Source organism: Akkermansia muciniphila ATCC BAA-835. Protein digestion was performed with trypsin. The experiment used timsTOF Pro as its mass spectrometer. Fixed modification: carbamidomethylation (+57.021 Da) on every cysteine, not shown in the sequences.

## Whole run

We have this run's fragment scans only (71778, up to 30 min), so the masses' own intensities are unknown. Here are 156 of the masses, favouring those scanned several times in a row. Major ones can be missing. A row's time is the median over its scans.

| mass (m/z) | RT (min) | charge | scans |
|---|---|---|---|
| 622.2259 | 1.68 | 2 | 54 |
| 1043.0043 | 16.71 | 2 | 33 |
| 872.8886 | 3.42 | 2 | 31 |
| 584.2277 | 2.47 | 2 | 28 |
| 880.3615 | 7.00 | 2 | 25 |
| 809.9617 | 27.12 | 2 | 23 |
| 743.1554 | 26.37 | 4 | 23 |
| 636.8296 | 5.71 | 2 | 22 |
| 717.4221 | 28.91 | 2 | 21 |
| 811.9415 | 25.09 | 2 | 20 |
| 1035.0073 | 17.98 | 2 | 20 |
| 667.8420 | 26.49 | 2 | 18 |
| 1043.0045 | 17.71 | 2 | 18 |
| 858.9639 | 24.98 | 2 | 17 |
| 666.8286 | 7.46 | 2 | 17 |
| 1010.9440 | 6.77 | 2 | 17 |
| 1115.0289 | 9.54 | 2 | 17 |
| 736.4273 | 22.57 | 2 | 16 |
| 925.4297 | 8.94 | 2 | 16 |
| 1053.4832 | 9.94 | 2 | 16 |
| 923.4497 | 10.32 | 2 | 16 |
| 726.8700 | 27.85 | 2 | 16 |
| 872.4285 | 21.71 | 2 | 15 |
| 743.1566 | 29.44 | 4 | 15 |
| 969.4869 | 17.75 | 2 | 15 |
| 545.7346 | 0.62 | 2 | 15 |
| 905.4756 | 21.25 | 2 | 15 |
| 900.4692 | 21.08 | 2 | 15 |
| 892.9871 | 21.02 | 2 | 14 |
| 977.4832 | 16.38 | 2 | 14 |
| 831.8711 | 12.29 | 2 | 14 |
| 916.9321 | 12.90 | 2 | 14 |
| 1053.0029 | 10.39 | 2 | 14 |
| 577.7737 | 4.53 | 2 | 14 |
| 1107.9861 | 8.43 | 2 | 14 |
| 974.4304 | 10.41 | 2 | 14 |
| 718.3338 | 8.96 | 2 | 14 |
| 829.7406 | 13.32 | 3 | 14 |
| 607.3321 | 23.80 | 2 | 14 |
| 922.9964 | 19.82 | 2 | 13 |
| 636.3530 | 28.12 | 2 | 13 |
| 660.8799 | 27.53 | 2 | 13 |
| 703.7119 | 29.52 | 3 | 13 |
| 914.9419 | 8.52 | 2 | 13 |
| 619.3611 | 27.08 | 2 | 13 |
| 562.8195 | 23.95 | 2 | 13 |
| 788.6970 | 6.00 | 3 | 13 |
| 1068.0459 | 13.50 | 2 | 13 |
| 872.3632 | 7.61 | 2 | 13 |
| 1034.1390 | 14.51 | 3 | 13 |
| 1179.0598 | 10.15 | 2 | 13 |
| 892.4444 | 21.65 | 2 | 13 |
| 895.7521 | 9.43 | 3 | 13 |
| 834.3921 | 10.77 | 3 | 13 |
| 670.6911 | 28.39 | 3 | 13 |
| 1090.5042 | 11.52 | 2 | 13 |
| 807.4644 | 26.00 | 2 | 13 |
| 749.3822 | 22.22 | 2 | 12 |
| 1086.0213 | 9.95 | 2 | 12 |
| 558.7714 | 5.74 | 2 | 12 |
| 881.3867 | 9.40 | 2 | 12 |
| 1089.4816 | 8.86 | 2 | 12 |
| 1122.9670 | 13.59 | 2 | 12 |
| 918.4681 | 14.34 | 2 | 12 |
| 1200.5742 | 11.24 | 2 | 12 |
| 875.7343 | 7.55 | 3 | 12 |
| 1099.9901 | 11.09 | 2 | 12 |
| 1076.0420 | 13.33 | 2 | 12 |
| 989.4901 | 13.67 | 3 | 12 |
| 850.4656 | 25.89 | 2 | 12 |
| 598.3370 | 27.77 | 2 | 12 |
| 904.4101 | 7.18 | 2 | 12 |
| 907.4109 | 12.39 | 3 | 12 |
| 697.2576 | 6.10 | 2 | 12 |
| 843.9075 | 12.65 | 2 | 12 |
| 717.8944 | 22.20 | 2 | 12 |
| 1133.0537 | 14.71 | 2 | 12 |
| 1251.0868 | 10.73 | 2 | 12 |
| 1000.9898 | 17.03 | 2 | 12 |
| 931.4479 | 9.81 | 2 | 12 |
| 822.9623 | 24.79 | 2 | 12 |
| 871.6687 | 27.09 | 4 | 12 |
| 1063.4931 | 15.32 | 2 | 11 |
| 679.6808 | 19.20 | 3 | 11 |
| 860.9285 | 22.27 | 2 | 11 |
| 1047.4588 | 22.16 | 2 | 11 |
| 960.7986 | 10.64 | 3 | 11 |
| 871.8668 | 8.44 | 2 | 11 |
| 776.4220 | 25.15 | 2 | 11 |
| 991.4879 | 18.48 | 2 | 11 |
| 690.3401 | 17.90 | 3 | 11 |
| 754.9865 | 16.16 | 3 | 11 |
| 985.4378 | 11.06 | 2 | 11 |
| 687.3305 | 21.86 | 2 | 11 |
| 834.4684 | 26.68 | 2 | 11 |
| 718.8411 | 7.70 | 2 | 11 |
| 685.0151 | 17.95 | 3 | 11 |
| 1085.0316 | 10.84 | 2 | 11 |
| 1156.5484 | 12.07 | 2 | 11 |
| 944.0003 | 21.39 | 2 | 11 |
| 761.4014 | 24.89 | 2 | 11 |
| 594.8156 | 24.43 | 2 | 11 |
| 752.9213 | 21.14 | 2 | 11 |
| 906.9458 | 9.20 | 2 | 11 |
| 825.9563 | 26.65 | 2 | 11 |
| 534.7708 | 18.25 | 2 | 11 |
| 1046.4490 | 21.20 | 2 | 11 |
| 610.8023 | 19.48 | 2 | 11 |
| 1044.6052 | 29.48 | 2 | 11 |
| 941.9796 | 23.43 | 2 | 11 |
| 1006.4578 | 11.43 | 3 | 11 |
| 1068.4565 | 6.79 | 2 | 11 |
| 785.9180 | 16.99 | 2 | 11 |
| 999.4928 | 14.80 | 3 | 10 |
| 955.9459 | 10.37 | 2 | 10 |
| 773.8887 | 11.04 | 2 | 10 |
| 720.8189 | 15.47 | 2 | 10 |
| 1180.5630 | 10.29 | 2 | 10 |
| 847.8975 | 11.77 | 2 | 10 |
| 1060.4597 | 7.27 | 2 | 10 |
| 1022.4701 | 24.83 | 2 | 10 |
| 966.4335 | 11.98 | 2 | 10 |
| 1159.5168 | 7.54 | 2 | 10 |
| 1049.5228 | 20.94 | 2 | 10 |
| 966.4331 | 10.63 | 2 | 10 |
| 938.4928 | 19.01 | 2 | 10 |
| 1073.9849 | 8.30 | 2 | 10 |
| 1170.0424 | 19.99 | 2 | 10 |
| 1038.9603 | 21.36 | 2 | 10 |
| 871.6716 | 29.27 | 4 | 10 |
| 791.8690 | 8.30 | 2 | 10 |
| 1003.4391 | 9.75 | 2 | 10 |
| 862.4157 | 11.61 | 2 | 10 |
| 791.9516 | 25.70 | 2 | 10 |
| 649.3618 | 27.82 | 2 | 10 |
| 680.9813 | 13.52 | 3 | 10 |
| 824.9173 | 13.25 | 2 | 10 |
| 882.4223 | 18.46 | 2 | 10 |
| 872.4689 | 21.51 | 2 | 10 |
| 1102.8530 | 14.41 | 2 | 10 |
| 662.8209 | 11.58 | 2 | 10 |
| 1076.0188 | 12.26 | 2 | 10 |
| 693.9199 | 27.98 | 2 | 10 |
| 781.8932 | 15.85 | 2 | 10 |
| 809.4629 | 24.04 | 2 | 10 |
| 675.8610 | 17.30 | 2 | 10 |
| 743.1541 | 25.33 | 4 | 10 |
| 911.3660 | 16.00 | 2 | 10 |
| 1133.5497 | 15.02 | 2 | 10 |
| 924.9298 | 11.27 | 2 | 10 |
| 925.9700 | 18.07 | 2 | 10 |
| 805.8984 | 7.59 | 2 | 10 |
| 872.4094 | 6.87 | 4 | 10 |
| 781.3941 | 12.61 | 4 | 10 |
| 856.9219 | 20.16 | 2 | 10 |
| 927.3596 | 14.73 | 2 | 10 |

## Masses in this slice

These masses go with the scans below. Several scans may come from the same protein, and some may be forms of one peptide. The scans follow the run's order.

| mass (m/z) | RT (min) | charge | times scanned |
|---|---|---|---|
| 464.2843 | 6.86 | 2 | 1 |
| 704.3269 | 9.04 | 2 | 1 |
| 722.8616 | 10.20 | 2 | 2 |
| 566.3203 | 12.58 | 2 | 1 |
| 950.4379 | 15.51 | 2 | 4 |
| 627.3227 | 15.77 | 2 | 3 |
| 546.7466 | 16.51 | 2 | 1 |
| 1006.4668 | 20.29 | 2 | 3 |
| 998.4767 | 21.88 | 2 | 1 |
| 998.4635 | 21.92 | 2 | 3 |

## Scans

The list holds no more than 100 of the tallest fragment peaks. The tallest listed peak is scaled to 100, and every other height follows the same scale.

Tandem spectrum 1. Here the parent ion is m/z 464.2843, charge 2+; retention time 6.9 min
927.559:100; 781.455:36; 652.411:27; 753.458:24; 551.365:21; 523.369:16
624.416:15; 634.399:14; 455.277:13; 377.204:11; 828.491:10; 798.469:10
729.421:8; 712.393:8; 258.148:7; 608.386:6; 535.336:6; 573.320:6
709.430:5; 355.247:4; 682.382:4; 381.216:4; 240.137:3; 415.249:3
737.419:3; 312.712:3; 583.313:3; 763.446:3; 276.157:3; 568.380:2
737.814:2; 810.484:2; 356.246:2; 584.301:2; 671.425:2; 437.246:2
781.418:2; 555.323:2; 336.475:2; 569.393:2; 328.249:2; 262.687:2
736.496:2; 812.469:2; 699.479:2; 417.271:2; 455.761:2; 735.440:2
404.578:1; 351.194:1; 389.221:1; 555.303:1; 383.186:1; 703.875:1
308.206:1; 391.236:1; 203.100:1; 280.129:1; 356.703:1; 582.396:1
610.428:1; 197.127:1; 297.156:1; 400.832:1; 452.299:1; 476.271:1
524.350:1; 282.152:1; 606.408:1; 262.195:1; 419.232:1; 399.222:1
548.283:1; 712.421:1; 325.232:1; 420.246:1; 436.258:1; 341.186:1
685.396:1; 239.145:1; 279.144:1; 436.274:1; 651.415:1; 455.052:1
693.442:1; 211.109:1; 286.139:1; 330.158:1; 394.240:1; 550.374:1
Ranking:
* VVRPVTEK - 99%
Source protein: Acetyltransferase (Amuc_0384, B2UNB1)
Peak assignments:
ion	m/z
y2-H2O	258.148
y2	276.157
b3	355.247
y6-NH3++	356.703
y3	377.204
b7++	391.236
b4	452.299
prec-H2O++	455.277
y4	476.271
a5	523.369
b5	551.365
y5-H2O	555.323
y5	573.320
a6	624.416
b6-H2O	634.399
b6	652.411
y6-NH3	712.393
y6	729.421
a7	753.458
b7-H2O	763.446
b7	781.455
y7-H2O	810.484
y7	828.491
prec	927.559

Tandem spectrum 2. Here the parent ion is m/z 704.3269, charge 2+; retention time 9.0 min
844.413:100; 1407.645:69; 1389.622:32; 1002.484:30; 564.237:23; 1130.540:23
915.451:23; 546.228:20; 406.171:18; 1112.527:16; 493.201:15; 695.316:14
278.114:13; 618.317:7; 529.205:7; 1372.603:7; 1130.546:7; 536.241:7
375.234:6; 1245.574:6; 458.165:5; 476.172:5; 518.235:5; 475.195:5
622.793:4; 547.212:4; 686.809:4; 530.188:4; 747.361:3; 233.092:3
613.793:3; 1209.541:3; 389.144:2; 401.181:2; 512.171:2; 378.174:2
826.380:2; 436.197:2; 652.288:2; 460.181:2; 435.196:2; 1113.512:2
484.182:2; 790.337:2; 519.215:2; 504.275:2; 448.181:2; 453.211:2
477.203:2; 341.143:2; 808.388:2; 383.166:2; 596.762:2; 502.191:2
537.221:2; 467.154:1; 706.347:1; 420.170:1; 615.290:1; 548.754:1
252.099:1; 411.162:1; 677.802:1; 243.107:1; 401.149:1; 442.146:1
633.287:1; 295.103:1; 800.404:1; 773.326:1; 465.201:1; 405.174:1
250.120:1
Ranking:
* YNQSAPENESLR - 99%
Source protein: Acetyltransferase (Amuc_0384, B2UNB1)
Peak assignments:
ion	m/z
internal NQ	243.107
a2	250.120
b2	278.114
internal PEN	341.143
y3	375.234
a3	378.174
b3-NH3	389.144
b3	406.171
b4-H2O	475.195
b4-NH3	476.172
b4	493.201
y4	504.275
b5-H2O	546.228
b5-NH3	547.212
b5	564.237
y11-H2O++	613.793
y5	618.317
y11++	622.793
prec-H2O++	695.316
y6	747.361
b7	790.337
y7	844.413
y8	915.451
y9	1002.484
y10-H2O	1112.527
y10-NH3	1113.512
y10	1130.546
prec	1407.645

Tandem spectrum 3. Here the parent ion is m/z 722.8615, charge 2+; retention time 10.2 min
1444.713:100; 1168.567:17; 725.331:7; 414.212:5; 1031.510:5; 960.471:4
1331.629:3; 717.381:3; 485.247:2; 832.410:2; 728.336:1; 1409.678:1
Ranking:
* LYHAQDSELAAAR - 99%
Source protein: Acetyltransferase (Amuc_0384, B2UNB1)
Peak assignments:
ion	m/z
b3	414.212
b4	485.247
y7	717.381
b6	728.336
y8	832.410
y9	960.471
y10	1031.510
y11	1168.567
y12	1331.629
prec	1444.713

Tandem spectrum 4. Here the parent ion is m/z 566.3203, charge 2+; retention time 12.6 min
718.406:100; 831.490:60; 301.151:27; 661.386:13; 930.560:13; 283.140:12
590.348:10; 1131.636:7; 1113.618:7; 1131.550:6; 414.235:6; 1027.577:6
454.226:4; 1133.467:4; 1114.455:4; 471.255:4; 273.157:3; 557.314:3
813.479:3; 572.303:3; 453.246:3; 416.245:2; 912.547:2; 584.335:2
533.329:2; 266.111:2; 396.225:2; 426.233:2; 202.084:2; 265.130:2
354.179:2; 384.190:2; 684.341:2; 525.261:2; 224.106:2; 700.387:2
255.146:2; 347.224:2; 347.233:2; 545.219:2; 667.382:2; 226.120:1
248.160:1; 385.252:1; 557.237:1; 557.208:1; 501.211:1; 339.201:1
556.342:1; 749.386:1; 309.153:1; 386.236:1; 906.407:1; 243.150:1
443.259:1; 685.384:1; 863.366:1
Ranking:
* NSVIGAGSVVTK - 99%
Source protein: Acetyltransferase (Amuc_0384, B2UNB1)
Peak assignments:
ion	m/z
b2	202.084
y2	248.160
a3	273.157
b3-H2O	283.140
b3	301.151
y3	347.233
b4-H2O	396.225
b4	414.235
y9++	416.245
a5	443.259
b5-H2O	453.246
b5-NH3	454.226
b5	471.255
b6-NH3	525.261
y5	533.329
prec-H2O++	557.314
y6	590.348
y7	661.386
y8-H2O	700.387
y8	718.406
y9-H2O	813.479
y9	831.490
y10-H2O	912.547
y10	930.560
prec	1131.636

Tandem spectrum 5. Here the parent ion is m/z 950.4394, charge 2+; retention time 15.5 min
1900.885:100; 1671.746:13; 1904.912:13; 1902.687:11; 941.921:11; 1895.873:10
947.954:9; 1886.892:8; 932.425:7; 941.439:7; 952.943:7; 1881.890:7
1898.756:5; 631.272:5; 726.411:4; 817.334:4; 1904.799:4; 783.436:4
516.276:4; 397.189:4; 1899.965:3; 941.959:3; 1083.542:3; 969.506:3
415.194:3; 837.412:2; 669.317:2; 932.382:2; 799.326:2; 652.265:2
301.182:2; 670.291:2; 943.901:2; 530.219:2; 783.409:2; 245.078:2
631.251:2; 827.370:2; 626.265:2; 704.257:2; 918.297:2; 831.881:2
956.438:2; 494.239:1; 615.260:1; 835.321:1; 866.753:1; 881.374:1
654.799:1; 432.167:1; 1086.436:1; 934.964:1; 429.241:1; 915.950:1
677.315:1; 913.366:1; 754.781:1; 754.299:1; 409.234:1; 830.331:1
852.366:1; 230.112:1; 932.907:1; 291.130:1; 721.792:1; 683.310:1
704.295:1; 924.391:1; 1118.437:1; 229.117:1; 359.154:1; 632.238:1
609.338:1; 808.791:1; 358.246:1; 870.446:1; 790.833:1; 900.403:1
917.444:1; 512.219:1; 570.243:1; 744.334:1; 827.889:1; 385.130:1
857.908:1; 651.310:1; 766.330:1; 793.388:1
Ranking:
* EVWDTGENGEGPLSQGPK - 99%
Source protein: Acetyltransferase (Amuc_0384, B2UNB1)
Peak assignments:
ion	m/z
b2	229.117
y3	301.182
b3-H2O	397.189
b3	415.194
y4	429.241
b4-H2O	512.219
y5	516.276
b4	530.219
b5	631.272
b6-H2O	670.291
y14-NH3++	677.315
y7	726.411
y8	783.436
b7-H2O	799.326
b7	817.334
y16-H2O++	827.370
b8-H2O	913.366
prec-H2O++	941.439
prec-NH3++	941.921
y10	969.506
y11	1083.542
y16	1671.746

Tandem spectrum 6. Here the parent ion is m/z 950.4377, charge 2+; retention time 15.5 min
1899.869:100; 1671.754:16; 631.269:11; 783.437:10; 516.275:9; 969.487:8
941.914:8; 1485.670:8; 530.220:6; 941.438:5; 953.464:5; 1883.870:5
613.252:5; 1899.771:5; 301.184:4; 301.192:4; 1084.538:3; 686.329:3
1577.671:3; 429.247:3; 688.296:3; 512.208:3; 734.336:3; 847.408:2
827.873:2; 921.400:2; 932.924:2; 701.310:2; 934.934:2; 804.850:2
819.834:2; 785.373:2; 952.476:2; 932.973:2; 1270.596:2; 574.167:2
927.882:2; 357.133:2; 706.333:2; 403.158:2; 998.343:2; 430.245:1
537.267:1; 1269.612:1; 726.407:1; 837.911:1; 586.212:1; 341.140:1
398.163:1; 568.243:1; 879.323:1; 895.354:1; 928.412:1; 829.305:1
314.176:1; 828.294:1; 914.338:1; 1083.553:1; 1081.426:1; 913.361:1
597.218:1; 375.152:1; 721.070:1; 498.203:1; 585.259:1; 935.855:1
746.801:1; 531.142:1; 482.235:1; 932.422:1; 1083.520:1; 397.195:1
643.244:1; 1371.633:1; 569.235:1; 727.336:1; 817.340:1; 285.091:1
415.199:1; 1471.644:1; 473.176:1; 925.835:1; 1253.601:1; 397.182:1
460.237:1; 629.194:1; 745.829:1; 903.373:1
Same precursor as scan 5 and at about the same time. Shared peaks include that scan's y3, y4, y5, y7, y8, y10, y11 and y16.
Ranking:
* EVWDTGENGEGPLSQGPK - 99%
Source protein: Acetyltransferase (Amuc_0384, B2UNB1)
Peak assignments:
ion	m/z
y3	301.184
b3-H2O	397.182
internal WDT	403.158
b3	415.199
y4	429.247
b4-H2O	512.208
y5	516.275
b4	530.220
b5-H2O	613.252
b5	631.269
b6	688.296
y7	726.407
y15-H2O++	734.336
y8	783.437
b7	817.340
y16-NH3++	827.873
b8-H2O	913.361
b8-NH3	914.338
prec-H2O++	941.438
prec-NH3++	941.914
y10-NH3	952.476
y10	969.487
y11	1083.553
y13	1269.612
b14	1471.644
y15	1485.670
y16	1671.754
prec	1899.869

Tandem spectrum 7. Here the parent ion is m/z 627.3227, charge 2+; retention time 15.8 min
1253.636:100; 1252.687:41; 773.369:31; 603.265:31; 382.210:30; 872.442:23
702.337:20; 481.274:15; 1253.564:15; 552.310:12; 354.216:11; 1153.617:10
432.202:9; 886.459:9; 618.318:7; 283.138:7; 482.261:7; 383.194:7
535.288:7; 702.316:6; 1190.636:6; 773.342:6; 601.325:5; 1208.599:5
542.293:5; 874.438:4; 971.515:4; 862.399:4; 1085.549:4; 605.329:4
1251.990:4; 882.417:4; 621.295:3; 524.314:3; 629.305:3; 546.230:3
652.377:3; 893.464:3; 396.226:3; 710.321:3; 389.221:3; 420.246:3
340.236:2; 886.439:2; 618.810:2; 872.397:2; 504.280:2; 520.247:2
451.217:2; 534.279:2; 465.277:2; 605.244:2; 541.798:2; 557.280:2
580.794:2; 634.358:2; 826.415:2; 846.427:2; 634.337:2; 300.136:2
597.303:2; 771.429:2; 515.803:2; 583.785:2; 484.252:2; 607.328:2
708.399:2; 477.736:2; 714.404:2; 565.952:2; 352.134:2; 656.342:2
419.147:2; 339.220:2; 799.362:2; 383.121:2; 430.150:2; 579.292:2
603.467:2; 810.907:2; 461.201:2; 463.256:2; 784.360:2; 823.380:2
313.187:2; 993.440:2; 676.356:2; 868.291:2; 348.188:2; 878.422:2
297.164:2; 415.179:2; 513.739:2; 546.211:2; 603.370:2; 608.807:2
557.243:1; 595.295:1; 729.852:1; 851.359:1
Ranking:
* PANVVAVGNPCR - 99%
Source protein: Acetyltransferase (Amuc_0384, B2UNB1)
Peak assignments:
ion	m/z
b3	283.138
internal NVV	313.187
b4	382.210
y3-NH3	415.179
y3	432.202
y9-NH3++	477.736
b5	481.274
a6	524.314
b6-NH3	535.288
b6	552.310
y5	603.265
prec-H2O++	618.318
prec-NH3++	618.810
b7-NH3	634.358
y6	702.337
b8	708.399
y7	773.369
y8	872.442
y9	971.515
y10	1085.549
prec	1253.636

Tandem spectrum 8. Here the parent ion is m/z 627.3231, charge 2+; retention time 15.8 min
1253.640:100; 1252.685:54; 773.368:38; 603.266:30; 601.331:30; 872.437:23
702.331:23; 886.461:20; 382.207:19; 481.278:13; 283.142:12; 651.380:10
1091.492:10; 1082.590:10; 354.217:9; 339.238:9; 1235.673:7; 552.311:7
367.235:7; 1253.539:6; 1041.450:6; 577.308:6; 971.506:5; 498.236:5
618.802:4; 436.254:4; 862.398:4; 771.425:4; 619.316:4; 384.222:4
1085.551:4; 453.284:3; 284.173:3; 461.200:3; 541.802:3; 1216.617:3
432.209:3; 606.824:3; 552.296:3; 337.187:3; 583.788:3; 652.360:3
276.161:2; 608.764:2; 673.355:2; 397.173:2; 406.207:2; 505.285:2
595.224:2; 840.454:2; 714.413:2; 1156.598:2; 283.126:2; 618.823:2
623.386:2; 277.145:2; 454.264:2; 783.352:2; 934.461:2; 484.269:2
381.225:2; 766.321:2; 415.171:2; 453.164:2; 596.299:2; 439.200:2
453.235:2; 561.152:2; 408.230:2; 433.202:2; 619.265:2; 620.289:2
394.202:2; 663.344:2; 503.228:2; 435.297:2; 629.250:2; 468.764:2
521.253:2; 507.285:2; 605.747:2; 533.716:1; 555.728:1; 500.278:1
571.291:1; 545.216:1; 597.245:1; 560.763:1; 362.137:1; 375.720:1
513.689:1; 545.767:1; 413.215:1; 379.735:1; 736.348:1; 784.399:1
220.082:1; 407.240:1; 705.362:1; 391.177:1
The same precursor as scan 7 and at about the same time. Recurring here: that scan's b5, b6, y5, y6, y7, y8, y9 and y10.
Ranking:
* PANVVAVGNPCR - 99%
Source protein: Acetyltransferase (Amuc_0384, B2UNB1)
Peak assignments:
ion	m/z
b3	283.142
b4	382.207
internal ANVV	384.222
y3-NH3	415.171
b5	481.278
b6	552.311
y5	603.266
prec-NH3++	618.802
a7	623.386
b7	651.380
y6	702.331
y7	773.368
y8	872.437
y9	971.506
y10	1085.551
y11	1156.598
prec	1253.640

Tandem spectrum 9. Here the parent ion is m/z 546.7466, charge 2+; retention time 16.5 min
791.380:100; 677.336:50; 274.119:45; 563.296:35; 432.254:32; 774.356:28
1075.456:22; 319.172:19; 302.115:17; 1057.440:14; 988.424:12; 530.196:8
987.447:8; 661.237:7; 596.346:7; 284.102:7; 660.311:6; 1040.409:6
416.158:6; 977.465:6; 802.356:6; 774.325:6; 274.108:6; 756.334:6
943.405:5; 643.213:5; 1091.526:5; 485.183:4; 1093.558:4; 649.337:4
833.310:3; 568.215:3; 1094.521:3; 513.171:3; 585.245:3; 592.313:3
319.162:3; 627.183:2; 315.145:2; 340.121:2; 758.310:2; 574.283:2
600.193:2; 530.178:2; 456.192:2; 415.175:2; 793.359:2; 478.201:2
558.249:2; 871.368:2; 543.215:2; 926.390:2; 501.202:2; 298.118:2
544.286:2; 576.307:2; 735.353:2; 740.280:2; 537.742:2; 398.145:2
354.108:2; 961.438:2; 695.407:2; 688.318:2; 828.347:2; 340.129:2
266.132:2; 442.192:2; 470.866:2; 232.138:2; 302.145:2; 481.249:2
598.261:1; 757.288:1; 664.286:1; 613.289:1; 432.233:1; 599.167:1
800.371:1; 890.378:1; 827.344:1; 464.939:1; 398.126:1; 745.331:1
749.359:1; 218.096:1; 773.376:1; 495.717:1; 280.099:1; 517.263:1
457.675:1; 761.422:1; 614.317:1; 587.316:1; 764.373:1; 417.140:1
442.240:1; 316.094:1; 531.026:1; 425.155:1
Ranking:
* DWNNMLSGR - 99%
Source protein: Acetyltransferase (Amuc_0384, B2UNB1)
Peak assignments:
ion	m/z
y2	232.138
a2	274.119
b2-H2O	284.102
b2	302.115
y3-NH3	302.145
y3	319.172
b3-H2O	398.145
b3	416.158
y4	432.254
b4-NH3	513.171
b4	530.196
prec-H2O++	537.742
y5	563.296
y6-NH3	660.311
b5	661.237
y6	677.336
b6-NH3	757.288
y7-H2O	773.376
b6	774.325
y7-NH3	774.356
y7	791.380
y8	977.465

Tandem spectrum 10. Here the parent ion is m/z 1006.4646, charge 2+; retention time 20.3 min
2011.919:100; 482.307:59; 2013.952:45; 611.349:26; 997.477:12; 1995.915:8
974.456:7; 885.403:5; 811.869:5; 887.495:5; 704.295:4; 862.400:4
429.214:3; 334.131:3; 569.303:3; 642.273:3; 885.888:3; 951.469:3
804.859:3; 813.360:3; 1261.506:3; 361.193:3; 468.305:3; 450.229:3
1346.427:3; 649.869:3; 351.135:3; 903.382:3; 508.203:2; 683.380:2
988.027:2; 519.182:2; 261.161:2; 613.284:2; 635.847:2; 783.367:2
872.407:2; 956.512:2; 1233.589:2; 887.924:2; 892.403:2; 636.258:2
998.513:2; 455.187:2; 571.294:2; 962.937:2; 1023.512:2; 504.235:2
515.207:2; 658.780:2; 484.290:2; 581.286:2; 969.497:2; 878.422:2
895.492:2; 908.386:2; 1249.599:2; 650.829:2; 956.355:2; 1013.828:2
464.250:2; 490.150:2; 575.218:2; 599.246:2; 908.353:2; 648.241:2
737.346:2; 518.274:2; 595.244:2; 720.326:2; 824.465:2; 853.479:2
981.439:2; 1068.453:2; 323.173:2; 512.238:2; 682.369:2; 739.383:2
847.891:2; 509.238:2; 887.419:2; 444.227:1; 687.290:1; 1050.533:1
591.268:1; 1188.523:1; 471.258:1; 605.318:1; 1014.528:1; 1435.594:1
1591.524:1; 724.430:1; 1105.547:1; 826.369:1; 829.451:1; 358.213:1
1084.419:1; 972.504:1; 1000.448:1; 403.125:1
Ranking:
* ELFGQM(ox)GEGCYLEPPLR - 99%
Source protein: Acetyltransferase (Amuc_0384, B2UNB1)
Peak assignments:
ion	m/z
b4-H2O	429.214
y4	482.307
y5	611.349
b6-H2O	704.295
y6	724.430
y13++	783.367
y14++	811.869
y15++	885.403
y7	887.495
b8	908.386
y10	1233.589
prec	2011.919

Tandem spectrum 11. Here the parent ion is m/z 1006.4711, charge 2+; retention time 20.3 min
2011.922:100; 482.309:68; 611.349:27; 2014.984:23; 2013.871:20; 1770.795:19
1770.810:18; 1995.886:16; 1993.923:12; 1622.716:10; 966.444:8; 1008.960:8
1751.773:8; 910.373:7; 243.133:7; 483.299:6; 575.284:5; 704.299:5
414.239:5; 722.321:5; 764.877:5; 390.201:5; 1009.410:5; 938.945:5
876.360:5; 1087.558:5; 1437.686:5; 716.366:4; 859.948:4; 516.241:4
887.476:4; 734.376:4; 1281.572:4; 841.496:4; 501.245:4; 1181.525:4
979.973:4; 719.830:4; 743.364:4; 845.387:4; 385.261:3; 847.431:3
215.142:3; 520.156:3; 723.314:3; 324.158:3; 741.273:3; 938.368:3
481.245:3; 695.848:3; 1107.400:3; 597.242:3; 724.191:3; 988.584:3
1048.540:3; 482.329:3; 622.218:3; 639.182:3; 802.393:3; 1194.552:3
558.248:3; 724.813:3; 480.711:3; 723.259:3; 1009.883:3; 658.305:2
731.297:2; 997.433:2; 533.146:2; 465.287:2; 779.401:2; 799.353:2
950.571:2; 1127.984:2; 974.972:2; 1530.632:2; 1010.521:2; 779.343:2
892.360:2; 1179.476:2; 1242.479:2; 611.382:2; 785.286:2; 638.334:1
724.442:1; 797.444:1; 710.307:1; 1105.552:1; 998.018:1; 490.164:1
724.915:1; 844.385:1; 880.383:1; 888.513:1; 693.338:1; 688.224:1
Same precursor as scan 10 and at about the same time. Shared peaks include scan 10's y4, y5 and y6.
Ranking:
* ELFGQM(ox)GEGCYLEPPLR - 90%
Source protein: Acetyltransferase (Amuc_0384, B2UNB1)
Peak assignments:
ion	m/z
a2	215.142
b2	243.133
internal EPP	324.158
y3	385.261
b3	390.201
y4-NH3	465.287
y4	482.309
b5-NH3	558.248
b5	575.284
y5	611.349
b6-H2O	704.299
b6	722.321
y6	724.442
b7	779.343
b8-CH4SO	844.385
b13	1530.632
y14	1622.716
y15-H2O	1751.773
prec	2011.922

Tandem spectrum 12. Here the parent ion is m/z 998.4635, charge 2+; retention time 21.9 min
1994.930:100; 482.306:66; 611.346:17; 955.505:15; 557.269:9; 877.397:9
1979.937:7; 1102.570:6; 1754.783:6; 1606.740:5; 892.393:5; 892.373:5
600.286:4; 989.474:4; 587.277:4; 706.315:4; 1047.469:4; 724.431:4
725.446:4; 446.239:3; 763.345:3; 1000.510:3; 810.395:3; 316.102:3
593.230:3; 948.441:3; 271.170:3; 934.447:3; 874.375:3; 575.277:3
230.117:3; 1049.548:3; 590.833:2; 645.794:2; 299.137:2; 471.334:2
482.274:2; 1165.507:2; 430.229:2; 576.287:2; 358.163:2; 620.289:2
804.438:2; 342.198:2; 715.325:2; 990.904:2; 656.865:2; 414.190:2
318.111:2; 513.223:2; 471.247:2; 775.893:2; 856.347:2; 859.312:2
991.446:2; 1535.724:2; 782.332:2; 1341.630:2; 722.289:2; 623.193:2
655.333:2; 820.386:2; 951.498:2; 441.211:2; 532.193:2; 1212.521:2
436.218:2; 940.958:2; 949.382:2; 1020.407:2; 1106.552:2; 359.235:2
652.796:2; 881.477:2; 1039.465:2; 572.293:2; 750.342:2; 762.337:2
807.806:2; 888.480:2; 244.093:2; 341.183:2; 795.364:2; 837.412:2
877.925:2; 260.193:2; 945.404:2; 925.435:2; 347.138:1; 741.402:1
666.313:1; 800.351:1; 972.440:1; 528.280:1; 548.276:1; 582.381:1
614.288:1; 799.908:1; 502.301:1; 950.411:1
Compared with scan 10, the neutral mass is about 16.00 Da lighter. Shared peaks include scan 10's y4, y5 and y6. Shifted by that mass, divided by the ion's charge: scan 10's b8 to 892.393, y15++ to 877.397.
Ranking:
* ELFGQMGEGCYLEPPLR - 99%
Source protein: Acetyltransferase (Amuc_0384, B2UNB1)
Peak assignments:
ion	m/z
internal GEG	244.093
y2-NH3	271.170
internal MGE	318.111
internal LFGQ	446.239
y4	482.306
b5-H2O	557.269
b5	575.277
y5	611.346
b6	706.315
y6	724.431
b7	763.345
y14-NH3++	795.364
b8-H2O	874.375
y15++	877.397
b8	892.393
y16-NH3++	925.435
prec-H2O++	989.474
y14	1606.740

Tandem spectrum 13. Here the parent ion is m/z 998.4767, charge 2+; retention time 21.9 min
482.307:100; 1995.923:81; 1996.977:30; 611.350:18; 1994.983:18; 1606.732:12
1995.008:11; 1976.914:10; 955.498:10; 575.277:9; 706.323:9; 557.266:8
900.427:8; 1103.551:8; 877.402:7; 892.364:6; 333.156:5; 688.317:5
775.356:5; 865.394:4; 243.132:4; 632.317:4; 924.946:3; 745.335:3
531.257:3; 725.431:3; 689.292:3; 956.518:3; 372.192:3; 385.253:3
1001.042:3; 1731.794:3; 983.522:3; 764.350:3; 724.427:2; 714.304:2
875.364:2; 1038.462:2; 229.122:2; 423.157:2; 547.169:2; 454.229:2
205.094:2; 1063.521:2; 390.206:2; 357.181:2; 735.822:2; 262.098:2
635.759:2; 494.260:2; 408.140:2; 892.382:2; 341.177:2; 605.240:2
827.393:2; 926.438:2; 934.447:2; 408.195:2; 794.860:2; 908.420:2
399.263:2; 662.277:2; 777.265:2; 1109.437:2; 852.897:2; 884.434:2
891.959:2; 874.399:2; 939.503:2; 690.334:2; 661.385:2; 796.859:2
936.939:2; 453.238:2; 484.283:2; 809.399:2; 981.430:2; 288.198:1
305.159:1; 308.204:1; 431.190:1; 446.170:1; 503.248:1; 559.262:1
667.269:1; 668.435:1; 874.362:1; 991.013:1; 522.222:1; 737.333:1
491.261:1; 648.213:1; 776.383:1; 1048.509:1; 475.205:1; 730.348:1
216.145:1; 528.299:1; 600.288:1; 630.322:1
Same precursor as scan 12 and at about the same time. The peaks in common include scan 12's b5, b6, b8, y4, y5, y6, y14 and y15++.
Ranking:
* ELFGQMGEGCYLEPPLR - 90%
Source protein: Acetyltransferase (Amuc_0384, B2UNB1)
Peak assignments:
ion	m/z
b2	243.132
y2	288.198
internal FGQ	333.156
b3-H2O	372.192
y3	385.253
b3	390.206
internal QMGE	446.170
y4	482.307
internal YLEP	503.248
b5-H2O	557.266
b5	575.277
y5	611.350
b6-H2O	688.317
b6-NH3	689.292
b6	706.323
y6	724.427
b7-H2O	745.335
y13++	775.356
y14-H2O++	794.860
b8-H2O	874.362
b8-NH3	875.364
y15++	877.402
b8	892.382
y16-H2O++	924.946
b10	1109.437
y14	1606.732
prec	1995.923

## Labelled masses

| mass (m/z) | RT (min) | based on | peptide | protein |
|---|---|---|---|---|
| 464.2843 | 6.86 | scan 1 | VVRPVTEK | Acetyltransferase (B2UNB1) |
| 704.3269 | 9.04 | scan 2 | YNQSAPENESLR | Acetyltransferase (B2UNB1) |
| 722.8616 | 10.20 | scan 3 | LYHAQDSELAAAR | Acetyltransferase (B2UNB1) |
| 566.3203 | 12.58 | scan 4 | NSVIGAGSVVTK | Acetyltransferase (B2UNB1) |
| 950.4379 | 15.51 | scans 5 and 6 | EVWDTGENGEGPLSQGPK | Acetyltransferase (B2UNB1) |
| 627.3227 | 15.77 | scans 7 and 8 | PANVVAVGNPCR | Acetyltransferase (B2UNB1) |
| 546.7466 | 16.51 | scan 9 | DWNNMLSGR | Acetyltransferase (B2UNB1) |
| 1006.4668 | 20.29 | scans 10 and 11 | ELFGQM(ox)GEGCYLEPPLR | Acetyltransferase (B2UNB1) |
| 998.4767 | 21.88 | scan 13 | ELFGQMGEGCYLEPPLR | Acetyltransferase (B2UNB1) |
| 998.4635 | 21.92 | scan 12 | ELFGQMGEGCYLEPPLR | Acetyltransferase (B2UNB1) |

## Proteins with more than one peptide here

- Scans 1, 2, 3, 4, 5, 6, 7, 8, 9, 10, 11, 12 and 13: 8 peptides of Acetyltransferase (Amuc_0384, B2UNB1). These scans cover residues 5-26, 36-47, 53-69, 155-166, 169-188 and 191-208 of its 213 residues.